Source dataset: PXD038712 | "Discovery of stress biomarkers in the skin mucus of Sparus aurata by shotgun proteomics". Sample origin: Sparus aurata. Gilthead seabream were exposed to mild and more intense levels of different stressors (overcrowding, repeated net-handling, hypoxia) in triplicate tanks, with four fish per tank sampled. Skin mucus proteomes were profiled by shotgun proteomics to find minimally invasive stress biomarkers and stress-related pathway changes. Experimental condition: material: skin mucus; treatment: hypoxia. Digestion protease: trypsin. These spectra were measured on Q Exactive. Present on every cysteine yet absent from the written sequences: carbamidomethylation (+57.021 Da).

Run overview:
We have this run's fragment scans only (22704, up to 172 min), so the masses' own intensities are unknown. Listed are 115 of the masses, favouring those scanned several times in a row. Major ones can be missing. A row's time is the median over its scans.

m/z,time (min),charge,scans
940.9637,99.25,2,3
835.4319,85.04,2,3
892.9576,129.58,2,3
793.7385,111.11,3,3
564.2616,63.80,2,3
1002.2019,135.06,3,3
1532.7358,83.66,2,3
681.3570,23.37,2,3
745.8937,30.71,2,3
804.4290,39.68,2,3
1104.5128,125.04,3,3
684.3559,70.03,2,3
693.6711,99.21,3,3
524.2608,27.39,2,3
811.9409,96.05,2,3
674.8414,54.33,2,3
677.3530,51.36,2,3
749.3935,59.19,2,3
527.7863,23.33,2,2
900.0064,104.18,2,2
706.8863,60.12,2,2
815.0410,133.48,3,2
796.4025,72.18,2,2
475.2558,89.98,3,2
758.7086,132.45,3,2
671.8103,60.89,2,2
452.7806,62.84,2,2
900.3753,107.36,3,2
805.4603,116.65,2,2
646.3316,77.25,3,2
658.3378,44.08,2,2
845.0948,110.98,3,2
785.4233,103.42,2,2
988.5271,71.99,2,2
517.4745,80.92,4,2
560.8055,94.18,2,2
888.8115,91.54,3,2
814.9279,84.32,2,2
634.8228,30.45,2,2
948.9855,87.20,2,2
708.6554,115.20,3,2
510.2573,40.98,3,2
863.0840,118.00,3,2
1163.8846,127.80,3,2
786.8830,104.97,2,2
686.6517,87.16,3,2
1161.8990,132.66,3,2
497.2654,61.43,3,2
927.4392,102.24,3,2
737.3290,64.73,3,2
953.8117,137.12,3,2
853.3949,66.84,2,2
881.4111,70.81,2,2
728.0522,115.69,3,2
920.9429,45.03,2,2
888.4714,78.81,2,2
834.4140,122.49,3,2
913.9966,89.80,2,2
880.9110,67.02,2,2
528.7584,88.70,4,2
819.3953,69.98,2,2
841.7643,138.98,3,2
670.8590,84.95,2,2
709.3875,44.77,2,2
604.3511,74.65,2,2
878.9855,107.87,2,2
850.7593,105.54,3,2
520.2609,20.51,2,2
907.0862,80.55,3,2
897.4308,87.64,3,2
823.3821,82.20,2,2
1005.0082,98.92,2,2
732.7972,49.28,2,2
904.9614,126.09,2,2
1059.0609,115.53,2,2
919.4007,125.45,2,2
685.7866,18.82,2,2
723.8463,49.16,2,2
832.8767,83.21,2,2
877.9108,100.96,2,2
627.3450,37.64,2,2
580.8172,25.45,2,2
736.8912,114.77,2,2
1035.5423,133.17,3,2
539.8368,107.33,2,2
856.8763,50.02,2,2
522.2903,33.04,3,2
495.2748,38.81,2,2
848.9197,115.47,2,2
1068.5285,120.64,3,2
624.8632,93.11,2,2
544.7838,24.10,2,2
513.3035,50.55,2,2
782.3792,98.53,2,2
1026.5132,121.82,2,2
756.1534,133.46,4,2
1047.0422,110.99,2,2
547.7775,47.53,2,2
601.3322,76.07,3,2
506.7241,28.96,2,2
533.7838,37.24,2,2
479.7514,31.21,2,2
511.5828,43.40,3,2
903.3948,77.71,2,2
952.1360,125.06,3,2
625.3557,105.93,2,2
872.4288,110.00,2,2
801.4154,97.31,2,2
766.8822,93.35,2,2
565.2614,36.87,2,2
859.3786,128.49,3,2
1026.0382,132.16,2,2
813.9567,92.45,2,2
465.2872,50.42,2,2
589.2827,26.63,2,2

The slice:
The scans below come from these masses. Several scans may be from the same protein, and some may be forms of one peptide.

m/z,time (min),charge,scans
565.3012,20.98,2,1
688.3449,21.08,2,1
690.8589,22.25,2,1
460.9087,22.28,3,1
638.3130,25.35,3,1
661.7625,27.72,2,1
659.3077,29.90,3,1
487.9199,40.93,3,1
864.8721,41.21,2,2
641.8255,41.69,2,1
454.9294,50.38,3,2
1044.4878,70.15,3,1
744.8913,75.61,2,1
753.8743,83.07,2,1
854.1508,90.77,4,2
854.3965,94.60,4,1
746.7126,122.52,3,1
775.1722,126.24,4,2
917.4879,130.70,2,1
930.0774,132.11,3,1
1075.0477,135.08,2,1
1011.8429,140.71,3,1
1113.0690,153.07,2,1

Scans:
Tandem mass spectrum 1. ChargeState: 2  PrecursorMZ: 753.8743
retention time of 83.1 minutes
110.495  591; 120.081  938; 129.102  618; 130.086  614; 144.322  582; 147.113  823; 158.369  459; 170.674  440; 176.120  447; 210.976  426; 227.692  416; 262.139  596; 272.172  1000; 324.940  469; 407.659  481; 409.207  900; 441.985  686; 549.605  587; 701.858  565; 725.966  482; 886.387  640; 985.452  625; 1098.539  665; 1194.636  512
Top candidate: EDDRQLEVLFDK (good, 90%)
From: Myg1 exonuclease (MYG1, A0A671Y9K1)
Assignments: 147.11 y1 | 262.14 y2 | 409.21 y3 | 886.39 b7 | 985.45 b8 | 1098.54 b9 | 129.10 y1-18 | 130.09 y1-17 | 120.08 imm(F)

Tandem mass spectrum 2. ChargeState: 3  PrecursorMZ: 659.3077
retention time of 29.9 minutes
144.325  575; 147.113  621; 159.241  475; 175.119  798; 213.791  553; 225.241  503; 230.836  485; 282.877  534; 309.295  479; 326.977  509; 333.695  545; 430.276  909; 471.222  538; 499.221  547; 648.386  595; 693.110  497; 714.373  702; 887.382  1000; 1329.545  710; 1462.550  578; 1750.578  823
Top candidate: no reliable match

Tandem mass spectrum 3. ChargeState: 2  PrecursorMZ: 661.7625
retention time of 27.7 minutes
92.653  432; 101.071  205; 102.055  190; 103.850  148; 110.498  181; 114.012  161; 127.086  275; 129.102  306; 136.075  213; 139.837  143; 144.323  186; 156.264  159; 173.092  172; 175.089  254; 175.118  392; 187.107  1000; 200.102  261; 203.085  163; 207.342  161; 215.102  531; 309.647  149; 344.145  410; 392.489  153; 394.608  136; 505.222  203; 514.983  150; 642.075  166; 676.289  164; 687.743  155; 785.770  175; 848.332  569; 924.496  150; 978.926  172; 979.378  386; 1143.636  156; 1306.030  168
Top candidate: DVEMGDEEQDR (firm, 99%)
From: protein O-GlcNAcase (ogal, A0A671TJV9)
Assignments: 175.12 y1 | 676.29 y5 | 848.33 y7 | 979.38 y8 | 215.10 b2 | 344.15 b3 | 187.11 a2 | 101.07 imm(Q) | 102.06 imm(E)

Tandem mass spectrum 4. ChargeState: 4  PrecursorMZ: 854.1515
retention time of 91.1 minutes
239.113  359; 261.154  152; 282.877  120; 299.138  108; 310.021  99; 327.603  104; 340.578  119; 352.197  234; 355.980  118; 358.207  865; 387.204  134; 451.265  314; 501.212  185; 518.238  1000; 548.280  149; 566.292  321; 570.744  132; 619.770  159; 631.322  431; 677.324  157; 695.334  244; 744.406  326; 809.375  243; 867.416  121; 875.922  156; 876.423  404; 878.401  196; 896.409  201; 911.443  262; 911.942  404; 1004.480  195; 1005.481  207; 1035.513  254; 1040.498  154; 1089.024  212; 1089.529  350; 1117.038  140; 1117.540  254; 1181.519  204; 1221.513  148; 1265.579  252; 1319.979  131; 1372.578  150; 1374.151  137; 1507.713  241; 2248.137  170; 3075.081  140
Top candidate: HTIVDENSNGNGPAWASGVNKDDYQLICPNK (firm, 99%)
From: Serotransferrin (Tf, F2YLA1)
Assignments: 261.15 y2 | 358.21 y3 | 518.24 y4 | 631.32 y5 | 744.41 y6 | 1265.58 y10 | 1507.71 y12 | 875.92 y15^2+ | 911.44 y16^2+ | 1004.48 y17^2+ | 1117.04 y20^2+ | 239.11 b2 | 352.20 b3 | 451.27 b4 | 566.29 b5 | 695.33 b6 | 809.38 b7 | 896.41 b8 | 1181.52 b11 | 619.77 b12^2+ | 501.21 y4-17 | 867.42 y15-17^2+ | 548.28 b5-18 | 677.32 b6-18 | 878.40 b8-18 | 1221.51 b12-17 | 387.20 internal LIC | 911.94 y16^2+ isotope | 1117.54 y20^2+ isotope

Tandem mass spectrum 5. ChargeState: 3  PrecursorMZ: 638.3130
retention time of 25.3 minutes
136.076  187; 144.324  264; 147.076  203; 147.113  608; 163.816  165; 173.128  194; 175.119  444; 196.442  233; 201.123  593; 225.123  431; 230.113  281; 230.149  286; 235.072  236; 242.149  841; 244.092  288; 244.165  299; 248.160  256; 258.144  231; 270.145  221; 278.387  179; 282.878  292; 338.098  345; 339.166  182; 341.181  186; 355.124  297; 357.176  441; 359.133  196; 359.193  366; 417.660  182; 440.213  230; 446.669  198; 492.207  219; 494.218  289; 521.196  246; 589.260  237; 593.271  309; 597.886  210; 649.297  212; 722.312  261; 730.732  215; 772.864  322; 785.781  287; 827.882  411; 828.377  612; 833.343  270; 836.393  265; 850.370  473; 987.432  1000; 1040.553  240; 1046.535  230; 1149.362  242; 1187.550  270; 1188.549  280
Top candidate: LQQDLQTVHQENNSMK (good, 90%)
From: E3 ubiquitin protein ligase (RNF20, A0A671WVH7)
Assignments: 147.11 y1 | 593.27 y5 | 722.31 y6 | 850.37 y7 | 987.43 y8 | 494.22 y8^2+ | 1187.55 y10 | 836.39 y14^2+ | 242.15 b2 | 833.34 y7-17 | 649.30 y11-18^2+ | 827.88 y14-17^2+ | 225.12 b2-17 | 1046.54 b9-17 | 357.18 internal QDL | 828.38 y14-17^2+ isotope | 1188.55 y10 isotope

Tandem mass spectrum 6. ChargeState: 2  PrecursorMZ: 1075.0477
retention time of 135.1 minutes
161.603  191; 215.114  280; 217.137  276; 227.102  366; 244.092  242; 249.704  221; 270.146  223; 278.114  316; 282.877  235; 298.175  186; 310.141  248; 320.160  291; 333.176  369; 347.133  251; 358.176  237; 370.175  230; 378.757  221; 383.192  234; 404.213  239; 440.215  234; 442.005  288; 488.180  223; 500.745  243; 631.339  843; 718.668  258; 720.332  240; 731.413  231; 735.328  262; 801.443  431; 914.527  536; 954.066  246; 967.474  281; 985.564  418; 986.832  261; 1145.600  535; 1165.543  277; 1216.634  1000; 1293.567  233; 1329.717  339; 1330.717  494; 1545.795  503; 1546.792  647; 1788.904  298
Top candidate: VVYGGGASEIACALAVNLAADK (good, 90%)
From: T-complex protein 1 subunit epsilon (CCT5, A0A671XH78)
Assignments: 333.18 y3 | 404.21 y4 | 631.34 y6 | 801.44 y8 | 914.53 y9 | 985.56 y10 | 1145.60 y11 | 1216.63 y12 | 1329.72 y13 | 1545.80 y15 | 967.47 y20-17^2+ | 278.11 internal YGG | 320.16 internal VYG | 1330.72 y13 isotope | 1546.79 y15 isotope

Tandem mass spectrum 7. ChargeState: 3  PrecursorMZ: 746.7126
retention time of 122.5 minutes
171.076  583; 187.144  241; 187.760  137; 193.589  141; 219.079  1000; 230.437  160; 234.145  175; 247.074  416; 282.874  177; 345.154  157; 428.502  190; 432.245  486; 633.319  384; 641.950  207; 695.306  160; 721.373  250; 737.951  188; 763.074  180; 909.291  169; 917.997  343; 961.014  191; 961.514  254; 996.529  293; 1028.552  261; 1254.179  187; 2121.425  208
Top candidate: DMASFNERPIIFALSNPTSK (good, 90%)
From: Malic enzyme (ME3, A0A671V5N0)
Assignments: 234.15 y2 | 432.25 y4 | 633.32 y6 | 961.01 y17^2+ | 996.53 y18^2+ | 247.07 b2 | 219.08 a2 | 961.51 y17^2+ isotope

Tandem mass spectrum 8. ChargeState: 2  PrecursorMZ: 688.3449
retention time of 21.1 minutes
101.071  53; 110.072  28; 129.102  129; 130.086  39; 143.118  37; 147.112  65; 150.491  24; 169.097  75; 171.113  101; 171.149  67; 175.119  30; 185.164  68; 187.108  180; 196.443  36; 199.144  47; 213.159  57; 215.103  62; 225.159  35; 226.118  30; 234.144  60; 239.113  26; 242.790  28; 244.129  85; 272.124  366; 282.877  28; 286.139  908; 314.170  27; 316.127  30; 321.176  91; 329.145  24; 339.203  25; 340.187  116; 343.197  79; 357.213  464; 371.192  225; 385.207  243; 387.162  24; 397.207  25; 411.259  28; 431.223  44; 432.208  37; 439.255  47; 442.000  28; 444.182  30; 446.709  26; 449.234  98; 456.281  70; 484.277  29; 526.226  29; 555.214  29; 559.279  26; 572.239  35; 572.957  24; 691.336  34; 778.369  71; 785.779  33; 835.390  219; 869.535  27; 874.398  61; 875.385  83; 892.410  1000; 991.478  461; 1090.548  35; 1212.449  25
Top candidate: IGDVVGGSNQQSSK (firm, 99%)
From: Phospholipase A2-activating protein (PLAA, A0A671YXC1)
Assignments: 147.11 y1 | 234.14 y2 | 321.18 y3 | 449.23 y4 | 691.34 y6 | 778.37 y7 | 835.39 y8 | 892.41 y9 | 446.71 y9^2+ | 991.48 y10 | 1090.55 y11 | 171.11 b2 | 286.14 b3 | 385.21 b4 | 484.28 b5 | 129.10 y1-18 | 130.09 y1-17 | 431.22 y4-18 | 432.21 y4-17 | 559.28 y5-18 | 874.40 y9-18 | 875.39 y9-17 | 143.12 a2 | 357.21 a4 | 456.28 a5 | 171.15 internal VV-28 | 187.11 internal DV-28 | 199.14 internal VV | 215.10 internal DV | 272.12 internal GDV | 314.17 internal DVV | 316.13 internal GGSN | 371.19 internal GDVV | 387.16 internal GSNQ | 101.07 imm(Q)

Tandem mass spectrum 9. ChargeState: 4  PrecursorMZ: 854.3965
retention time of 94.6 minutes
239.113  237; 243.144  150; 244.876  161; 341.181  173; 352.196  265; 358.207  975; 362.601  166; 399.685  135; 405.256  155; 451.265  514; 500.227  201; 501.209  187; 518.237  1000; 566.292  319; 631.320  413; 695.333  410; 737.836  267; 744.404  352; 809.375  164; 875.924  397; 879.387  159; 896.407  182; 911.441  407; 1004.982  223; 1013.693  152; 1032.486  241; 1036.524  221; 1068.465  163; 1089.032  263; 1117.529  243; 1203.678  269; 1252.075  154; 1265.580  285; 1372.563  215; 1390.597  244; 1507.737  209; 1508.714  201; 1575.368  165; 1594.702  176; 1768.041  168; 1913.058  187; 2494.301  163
Compared with scan 4, this peptide measures about 0.98 Da heavier. Recurring here: that scan's b8, y3, y4, y5, y6, y10, y15^2+ and y16^2+.
Top candidate: HTIVDENSN(deam)GNGPAWASGVNKDDYQLICPNK (tentative, 60%) / HTIVDENSNGN(deam)GPAWASGVNKDDYQLICPNK (speculative, 25%)
From: Serotransferrin (Tf, F2YLA1)
Assignments for the first candidate: 358.21 y3 | 518.24 y4 | 631.32 y5 | 744.40 y6 | 1265.58 y10 | 875.92 y15^2+ | 911.44 y16^2+ | 239.11 b2 | 352.20 b3 | 451.27 b4 | 566.29 b5 | 695.33 b6 | 809.38 b7 | 896.41 b8 | 243.14 y2-18 | 341.18 y3-17 | 500.23 y4-18 | 501.21 y4-17 | 879.39 b8-17

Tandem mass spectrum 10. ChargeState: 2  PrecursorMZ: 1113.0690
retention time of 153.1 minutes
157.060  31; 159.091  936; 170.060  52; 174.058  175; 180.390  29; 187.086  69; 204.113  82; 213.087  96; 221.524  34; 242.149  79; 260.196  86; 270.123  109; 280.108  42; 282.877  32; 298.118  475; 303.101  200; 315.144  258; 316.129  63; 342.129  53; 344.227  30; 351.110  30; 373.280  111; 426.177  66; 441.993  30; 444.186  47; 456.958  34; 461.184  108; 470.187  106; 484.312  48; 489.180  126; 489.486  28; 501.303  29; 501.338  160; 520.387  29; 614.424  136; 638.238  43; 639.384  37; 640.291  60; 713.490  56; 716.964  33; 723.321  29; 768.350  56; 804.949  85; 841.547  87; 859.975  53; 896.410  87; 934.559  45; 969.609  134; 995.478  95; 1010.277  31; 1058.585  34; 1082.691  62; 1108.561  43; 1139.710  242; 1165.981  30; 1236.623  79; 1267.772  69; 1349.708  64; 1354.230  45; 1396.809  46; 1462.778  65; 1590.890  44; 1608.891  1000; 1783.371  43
Top candidate: (ac)-MEWQPDEQGLQQVLQLLK (firm, 99%)
From: Transportin 2 (LOC115575248, A0A671WT06)
Assignments: 260.20 y2 | 373.28 y3 | 501.34 y4 | 614.42 y5 | 713.49 y6 | 841.55 y7 | 969.61 y8 | 1082.69 y9 | 1139.71 y10 | 1267.77 y11 | 1396.81 y12 | 1608.89 y14 | 804.95 y14^2+ | 174.06 b1 | 303.10 b2 | 489.18 b3 | 484.31 y4-17 | 1590.89 y14-18 | 859.98 y15-18^2+ | 461.18 a3 | 213.09 internal PD | 242.15 internal LQ | 298.12 internal EW-18 | 315.14 internal WQ | 316.13 internal EW | 342.13 internal PDE | 426.18 internal EWQ-18 | 444.19 internal EWQ | 470.19 internal QPDE | 640.29 internal PDEQGL | 159.09 imm(W)

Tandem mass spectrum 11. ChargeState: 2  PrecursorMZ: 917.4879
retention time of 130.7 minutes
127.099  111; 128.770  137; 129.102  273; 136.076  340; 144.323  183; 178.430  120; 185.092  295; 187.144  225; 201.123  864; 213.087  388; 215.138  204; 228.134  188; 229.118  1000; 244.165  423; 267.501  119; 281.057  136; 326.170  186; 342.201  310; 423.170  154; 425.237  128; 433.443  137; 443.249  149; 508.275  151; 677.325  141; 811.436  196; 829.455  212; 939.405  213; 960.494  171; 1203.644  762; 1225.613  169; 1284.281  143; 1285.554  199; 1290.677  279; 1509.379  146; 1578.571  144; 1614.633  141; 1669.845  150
Top candidate: DILTTSPTAMTITIMPK (good, 90%)
From: Syndecan binding protein (syntenin) 2 (sdcbp2, A0A671WV36)
Assignments: 244.17 y2 | 1203.64 y11 | 1290.68 y12 | 229.12 b2 | 342.20 b3 | 443.25 b4 | 129.10 y1-18 | 425.24 b4-18 | 1669.85 b16-18 | 201.12 a2 | 185.09 internal SP | 187.14 internal LT-28 | 215.14 internal LT

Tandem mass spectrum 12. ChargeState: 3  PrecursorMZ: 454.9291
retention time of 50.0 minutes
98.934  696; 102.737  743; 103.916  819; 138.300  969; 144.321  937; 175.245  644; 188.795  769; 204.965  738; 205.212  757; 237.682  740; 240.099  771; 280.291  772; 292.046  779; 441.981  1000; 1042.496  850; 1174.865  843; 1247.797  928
Top candidate: (pyro)-QQHVVETLIGKK (tentative, 60%)
From: T-complex protein 1 subunit epsilon (CCT5, A0A671XH78), if the peptide is right
Assignments: 240.10 b2

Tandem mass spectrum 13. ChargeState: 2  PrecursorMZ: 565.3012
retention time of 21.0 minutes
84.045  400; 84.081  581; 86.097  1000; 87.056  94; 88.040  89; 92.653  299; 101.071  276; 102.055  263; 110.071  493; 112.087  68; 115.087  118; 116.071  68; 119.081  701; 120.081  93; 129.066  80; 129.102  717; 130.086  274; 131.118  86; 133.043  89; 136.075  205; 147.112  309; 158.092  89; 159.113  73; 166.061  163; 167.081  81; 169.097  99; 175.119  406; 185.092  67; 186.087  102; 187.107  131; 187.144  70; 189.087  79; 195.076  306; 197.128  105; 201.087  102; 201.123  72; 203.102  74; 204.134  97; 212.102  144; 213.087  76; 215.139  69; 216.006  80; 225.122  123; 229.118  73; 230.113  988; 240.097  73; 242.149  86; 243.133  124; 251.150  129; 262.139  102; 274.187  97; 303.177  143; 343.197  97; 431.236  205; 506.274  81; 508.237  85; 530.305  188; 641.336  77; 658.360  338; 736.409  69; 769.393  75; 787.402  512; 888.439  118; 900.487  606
Top candidate: TQLEQVQQR (firm, 99%)
From: E3 ubiquitin protein ligase (RNF20, A0A671WVH7)
Assignments: 175.12 y1 | 303.18 y2 | 431.24 y3 | 530.31 y4 | 658.36 y5 | 787.40 y6 | 900.49 y7 | 230.11 b2 | 343.20 b3 | 158.09 y1-17 | 641.34 y5-17 | 769.39 y6-18 | 212.10 b2-18 | 213.09 b2-17 | 84.05 imm(E-18) | 86.10 imm(L/I) | 101.07 imm(Q) | 102.06 imm(E) | 112.09 imm(R-17)

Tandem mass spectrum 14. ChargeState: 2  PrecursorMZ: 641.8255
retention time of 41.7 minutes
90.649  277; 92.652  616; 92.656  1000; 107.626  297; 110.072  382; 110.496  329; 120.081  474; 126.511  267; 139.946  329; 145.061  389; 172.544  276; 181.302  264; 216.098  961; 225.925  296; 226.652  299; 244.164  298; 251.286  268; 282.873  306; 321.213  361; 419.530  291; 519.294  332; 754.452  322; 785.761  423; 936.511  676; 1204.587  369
Top candidate: SGAMPGAAPGPLEK (tentative, 60%)
From: WW domain binding protein 11 (A0A671UIF2), if the peptide is right
Assignments: 936.51 y10 | 145.06 b2 | 216.10 b3

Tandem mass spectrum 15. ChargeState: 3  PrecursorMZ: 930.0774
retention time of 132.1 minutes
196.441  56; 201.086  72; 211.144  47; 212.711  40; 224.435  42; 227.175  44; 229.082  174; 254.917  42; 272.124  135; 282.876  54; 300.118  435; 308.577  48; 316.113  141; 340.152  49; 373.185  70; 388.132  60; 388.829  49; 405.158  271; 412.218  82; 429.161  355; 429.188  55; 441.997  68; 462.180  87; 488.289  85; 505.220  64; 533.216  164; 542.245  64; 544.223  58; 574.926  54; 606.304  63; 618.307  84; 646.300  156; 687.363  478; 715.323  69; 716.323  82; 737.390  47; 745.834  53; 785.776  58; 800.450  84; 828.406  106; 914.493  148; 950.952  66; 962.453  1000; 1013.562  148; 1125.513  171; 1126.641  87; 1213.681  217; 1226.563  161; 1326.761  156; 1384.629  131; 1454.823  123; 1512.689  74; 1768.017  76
Top candidate: (ac)-ADAELDFQTGDAGASATYPMQCSALR (good, 90%)
From: Eukaryotic translation initiation factor 5A (EIF5A, A0A671W771)
Assignments: 606.30 y5 | 962.45 y8 | 1125.51 y9 | 1226.56 y10 | 1384.63 y12 | 1512.69 y14 | 229.08 b2 | 300.12 b3 | 429.16 b4 | 542.25 b5 | 201.09 a2 | 272.12 a3 | 316.11 internal DAE
Further peaks fit a co-eluting peptide: CPFGALSIVNLPSNLEK (2+), giving 405.16 b3 | 462.18 b4 | 533.22 b5 | 646.30 b6 | 687.36 y6 | 800.45 y7 | 914.49 y8 | 1013.56 y9 | 1126.64 y10 | 1213.68 y11 | 1326.76 y12 | 1454.82 y14

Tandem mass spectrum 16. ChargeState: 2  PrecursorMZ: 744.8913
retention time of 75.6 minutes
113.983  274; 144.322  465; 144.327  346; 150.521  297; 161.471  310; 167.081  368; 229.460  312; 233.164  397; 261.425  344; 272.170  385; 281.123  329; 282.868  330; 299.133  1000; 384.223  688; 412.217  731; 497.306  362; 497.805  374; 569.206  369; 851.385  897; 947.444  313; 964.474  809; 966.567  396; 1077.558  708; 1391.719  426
Top candidate: PSNLLINTTCDLK (good, 85%)
From: Mitogen-activated protein kinase (MAPK3, A0A671UCI2)
Assignments: 851.39 y7 | 964.47 y8 | 1077.56 y9 | 1391.72 y12 | 299.13 b3 | 412.22 b4 | 947.44 y8-17 | 167.08 b2-18 | 281.12 b3-18 | 384.22 a4

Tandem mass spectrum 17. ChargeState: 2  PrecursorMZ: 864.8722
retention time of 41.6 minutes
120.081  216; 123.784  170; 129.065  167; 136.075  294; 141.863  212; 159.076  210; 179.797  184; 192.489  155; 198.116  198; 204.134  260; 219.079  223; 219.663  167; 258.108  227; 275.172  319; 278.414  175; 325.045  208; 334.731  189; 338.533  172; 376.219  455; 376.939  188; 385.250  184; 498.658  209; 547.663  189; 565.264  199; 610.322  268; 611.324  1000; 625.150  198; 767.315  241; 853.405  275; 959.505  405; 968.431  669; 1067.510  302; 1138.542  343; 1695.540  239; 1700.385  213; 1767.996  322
Top candidate: GEADAM(ox)AVDGGEAYTAGK (firm, 99%)
From: Serotransferrin (Tf, F2YLA1)
Assignments: 204.13 y2 | 275.17 y3 | 376.22 y4 | 610.32 y6 | 853.41 y9 | 968.43 y10 | 1067.51 y11 | 1138.54 y12 | 258.11 b3 | 159.08 a2 | 136.08 imm(Y)

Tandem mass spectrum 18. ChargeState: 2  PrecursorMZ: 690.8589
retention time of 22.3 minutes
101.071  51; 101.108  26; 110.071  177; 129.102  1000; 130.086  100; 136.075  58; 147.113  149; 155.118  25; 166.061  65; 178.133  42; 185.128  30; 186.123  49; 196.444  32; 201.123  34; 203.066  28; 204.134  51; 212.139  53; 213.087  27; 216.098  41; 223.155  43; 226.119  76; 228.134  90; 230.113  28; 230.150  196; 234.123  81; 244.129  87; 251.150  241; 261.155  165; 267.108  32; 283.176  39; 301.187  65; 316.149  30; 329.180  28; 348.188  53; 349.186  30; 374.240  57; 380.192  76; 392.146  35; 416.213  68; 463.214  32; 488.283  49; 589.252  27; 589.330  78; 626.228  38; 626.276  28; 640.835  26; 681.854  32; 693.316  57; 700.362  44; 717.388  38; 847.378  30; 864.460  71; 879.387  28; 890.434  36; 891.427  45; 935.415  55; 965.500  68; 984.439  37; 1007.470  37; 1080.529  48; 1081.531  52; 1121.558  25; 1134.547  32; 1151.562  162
Top candidate: TKADTFQTNINK (firm, 99%)
From: Proteasome activator subunit 2 (PSME2, A0A671YD76)
Assignments: 147.11 y1 | 261.16 y2 | 374.24 y3 | 488.28 y4 | 589.33 y5 | 717.39 y6 | 864.46 y7 | 965.50 y8 | 1080.53 y9 | 1151.56 y10 | 230.15 b2 | 301.19 b3 | 416.21 b4 | 1007.47 b9 | 129.10 y1-18 | 130.09 y1-17 | 244.13 y2-17 | 700.36 y6-17 | 1134.55 y10-17 | 212.14 b2-18 | 283.18 b3-18 | 681.85 precursor-18^2+ | 329.18 internal TNI | 101.07 imm(Q) | 101.11 imm(K) | 1081.53 y9 isotope

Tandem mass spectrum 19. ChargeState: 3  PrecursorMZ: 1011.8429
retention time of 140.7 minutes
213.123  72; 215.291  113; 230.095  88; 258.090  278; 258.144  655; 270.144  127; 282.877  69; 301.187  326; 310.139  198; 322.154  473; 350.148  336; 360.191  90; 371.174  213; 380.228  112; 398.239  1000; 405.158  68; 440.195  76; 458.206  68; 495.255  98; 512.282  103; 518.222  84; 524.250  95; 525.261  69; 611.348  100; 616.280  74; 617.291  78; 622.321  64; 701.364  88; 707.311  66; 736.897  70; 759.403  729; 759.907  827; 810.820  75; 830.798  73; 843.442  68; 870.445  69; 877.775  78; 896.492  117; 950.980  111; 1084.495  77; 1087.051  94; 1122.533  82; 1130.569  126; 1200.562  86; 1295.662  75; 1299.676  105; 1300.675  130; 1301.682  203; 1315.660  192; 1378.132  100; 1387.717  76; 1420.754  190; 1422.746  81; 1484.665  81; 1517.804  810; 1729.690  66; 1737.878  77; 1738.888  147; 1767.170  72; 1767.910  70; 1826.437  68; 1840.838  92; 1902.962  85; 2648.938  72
Top candidate: SVAFPCISTGIYGYPPEQAVHEALATVR (good, 90%)
From: Mono-ADP ribosylhydrolase 1 (MACROD1, A0A671X1P6)
Assignments: 896.49 y8 | 1420.75 y13 | 1517.80 y14 | 759.40 y14^2+ | 1737.88 y16 | 950.98 y17^2+ | 258.14 b3 | 371.17 internal PCI | 405.16 internal FPC | 458.21 internal PCIS | 622.32 internal PPEQAV | 759.91 y14^2+ isotope | 1738.89 y16 isotope
Further peaks fit a co-eluting peptide: YWPTEPGEYAVHVLCNNEDIQHSPFMAEIVNPPGK (4+), giving 301.19 y3 | 350.15 b2 | 398.24 y4 | 512.28 y5 | 611.35 y6 | 1299.68 y12

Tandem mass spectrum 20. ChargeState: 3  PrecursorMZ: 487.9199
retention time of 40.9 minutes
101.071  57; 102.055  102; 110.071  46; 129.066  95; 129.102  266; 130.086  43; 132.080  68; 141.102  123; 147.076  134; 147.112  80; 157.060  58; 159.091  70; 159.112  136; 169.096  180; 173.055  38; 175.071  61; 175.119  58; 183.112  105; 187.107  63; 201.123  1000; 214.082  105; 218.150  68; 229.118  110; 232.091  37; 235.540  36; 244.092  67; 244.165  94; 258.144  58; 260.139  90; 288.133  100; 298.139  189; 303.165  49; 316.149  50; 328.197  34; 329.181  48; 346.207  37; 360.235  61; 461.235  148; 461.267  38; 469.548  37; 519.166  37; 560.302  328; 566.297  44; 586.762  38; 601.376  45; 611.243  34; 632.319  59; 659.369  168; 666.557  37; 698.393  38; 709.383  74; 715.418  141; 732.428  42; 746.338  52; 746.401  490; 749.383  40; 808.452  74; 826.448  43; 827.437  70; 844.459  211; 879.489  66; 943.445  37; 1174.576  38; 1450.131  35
Top candidate: SSGVTWENLQGKR (firm, 99%)
From: Serotransferrin (Tf, F2YLA1)
Assignments: 175.12 y1 | 360.24 y3 | 601.38 y5 | 715.42 y6 | 844.46 y7 | 566.30 y9^2+ | 175.07 b2 | 232.09 b3 | 698.39 y6-17 | 826.45 y7-18 | 827.44 y7-17 | 157.06 b2-18 | 214.08 b3-18 | 147.08 a2 | 101.07 imm(Q) | 102.06 imm(E) | 159.09 imm(W)
Further peaks fit a co-eluting peptide: DLSVVDQAK (2+), giving 147.11 y1 | 218.15 y2 | 229.12 b2 | 316.15 b3 | 346.21 y3 | 461.24 y4 | 560.30 y5 | 659.37 y6 | 746.40 y7

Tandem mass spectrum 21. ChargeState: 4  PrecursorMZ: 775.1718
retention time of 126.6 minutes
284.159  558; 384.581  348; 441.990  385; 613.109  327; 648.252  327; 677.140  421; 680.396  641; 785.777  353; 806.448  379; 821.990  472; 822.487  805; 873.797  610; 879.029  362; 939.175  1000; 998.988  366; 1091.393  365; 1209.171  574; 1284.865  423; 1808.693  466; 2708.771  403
Top candidate: SPVPVSDYLSCHLALVPAHAIVTRPEIR (tentative, 60%)
From: Serotransferrin (Tf, F2YLA1), if the peptide is right
Assignments: 680.40 y12^2+ | 821.99 y15^2+ | 284.16 b3 | 822.49 y15^2+ isotope

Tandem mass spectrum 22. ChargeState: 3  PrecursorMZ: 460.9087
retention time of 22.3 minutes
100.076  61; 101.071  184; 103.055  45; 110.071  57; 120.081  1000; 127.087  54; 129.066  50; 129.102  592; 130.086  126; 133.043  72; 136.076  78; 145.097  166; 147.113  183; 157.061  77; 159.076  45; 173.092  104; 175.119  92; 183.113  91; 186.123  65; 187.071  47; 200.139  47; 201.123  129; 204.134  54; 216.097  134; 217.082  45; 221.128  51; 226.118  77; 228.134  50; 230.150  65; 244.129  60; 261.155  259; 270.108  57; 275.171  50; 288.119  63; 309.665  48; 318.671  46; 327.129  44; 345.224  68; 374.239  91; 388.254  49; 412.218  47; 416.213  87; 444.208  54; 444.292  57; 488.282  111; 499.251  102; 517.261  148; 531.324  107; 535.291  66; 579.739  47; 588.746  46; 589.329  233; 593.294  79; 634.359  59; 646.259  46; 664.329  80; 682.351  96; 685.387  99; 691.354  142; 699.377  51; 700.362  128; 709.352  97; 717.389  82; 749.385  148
Same neutral mass as scan 18, at another charge and at about the same time. The peaks in common include that scan's b2, b4, y1, y2, y3, y4, y5 and y6.
Top candidate: TKADTFQTNINK (firm, 99%)
From: Proteasome activator subunit 2 (PSME2, A0A671YD76)
Assignments: 147.11 y1 | 261.16 y2 | 374.24 y3 | 488.28 y4 | 589.33 y5 | 717.39 y6 | 230.15 b2 | 416.21 b4 | 517.26 b5 | 664.33 b6 | 129.10 y1-18 | 130.09 y1-17 | 244.13 y2-17 | 699.38 y6-18 | 700.36 y6-17 | 499.25 b5-18 | 159.08 internal AD-28 | 187.07 internal AD | 200.14 internal KA | 216.10 internal TN | 217.08 internal DT | 228.13 internal NI | 270.11 internal ADT-18 | 288.12 internal ADT | 101.07 imm(Q) | 120.08 imm(F)

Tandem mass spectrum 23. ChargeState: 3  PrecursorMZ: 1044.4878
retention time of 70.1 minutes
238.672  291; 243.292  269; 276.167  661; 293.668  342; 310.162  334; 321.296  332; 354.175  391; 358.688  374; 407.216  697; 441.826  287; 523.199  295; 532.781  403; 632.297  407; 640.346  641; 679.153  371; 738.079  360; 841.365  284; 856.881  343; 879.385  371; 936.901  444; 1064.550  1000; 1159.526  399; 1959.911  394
Top candidate: unknown

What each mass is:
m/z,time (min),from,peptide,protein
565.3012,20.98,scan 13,TQLEQVQQR,RNF20
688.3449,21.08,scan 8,IGDVVGGSNQQSSK,PLAA
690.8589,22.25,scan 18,TKADTFQTNINK,PSME2
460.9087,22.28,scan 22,TKADTFQTNINK,PSME2
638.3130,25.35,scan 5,LQQDLQTVHQENNSMK,RNF20
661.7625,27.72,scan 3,DVEMGDEEQDR,ogal
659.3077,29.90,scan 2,unknown,-
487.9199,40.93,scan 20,SSGVTWENLQGKR,Serotransferrin (F2YLA1)
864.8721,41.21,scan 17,GEADAM(ox)AVDGGEAYTAGK,Serotransferrin (F2YLA1)
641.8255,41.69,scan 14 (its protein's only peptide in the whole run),SGAMPGAAPGPLEK (uncertain),"WW domain binding protein 11 (A0A671UIF2), if the peptide is right (rests on one peptide)"
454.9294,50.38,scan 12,(pyro)-QQHVVETLIGKK (uncertain),"CCT5, if the peptide is right"
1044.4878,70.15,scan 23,unknown,-
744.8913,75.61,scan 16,PSNLLINTTCDLK,MAPK3
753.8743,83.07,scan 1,EDDRQLEVLFDK,MYG1
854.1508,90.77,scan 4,HTIVDENSNGNGPAWASGVNKDDYQLICPNK,Serotransferrin (F2YLA1)
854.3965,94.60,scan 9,HTIVDENSN(deam)GNGPAWASGVNKDDYQLICPNK (site uncertain),Serotransferrin (F2YLA1)
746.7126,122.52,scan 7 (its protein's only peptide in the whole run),DMASFNERPIIFALSNPTSK,ME3 (rests on one peptide)
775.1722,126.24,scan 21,SPVPVSDYLSCHLALVPAHAIVTRPEIR (uncertain),"Serotransferrin (F2YLA1), if the peptide is right"
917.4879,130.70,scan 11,DILTTSPTAMTITIMPK,sdcbp2
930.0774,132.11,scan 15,(ac)-ADAELDFQTGDAGASATYPMQCSALR,EIF5A
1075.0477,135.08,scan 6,VVYGGGASEIACALAVNLAADK,CCT5
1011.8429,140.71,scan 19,SVAFPCISTGIYGYPPEQAVHEALATVR,MACROD1
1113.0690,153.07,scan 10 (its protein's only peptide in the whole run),(ac)-MEWQPDEQGLQQVLQLLK,Transportin 2 (A0A671WT06) (rests on one peptide)

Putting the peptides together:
- Scans 4, 9, 17 and 20: 3 peptides of Serotransferrin (Tf, F2YLA1). These scans cover residues 386-403, 438-450 and 543-573 of its 691 residues. Scan 21 may belong here too.
- Scans 5 and 13: 2 peptides of E3 ubiquitin protein ligase (RNF20, A0A671WVH7). These scans cover residues 362-377 and 895-903 of its 1022 residues.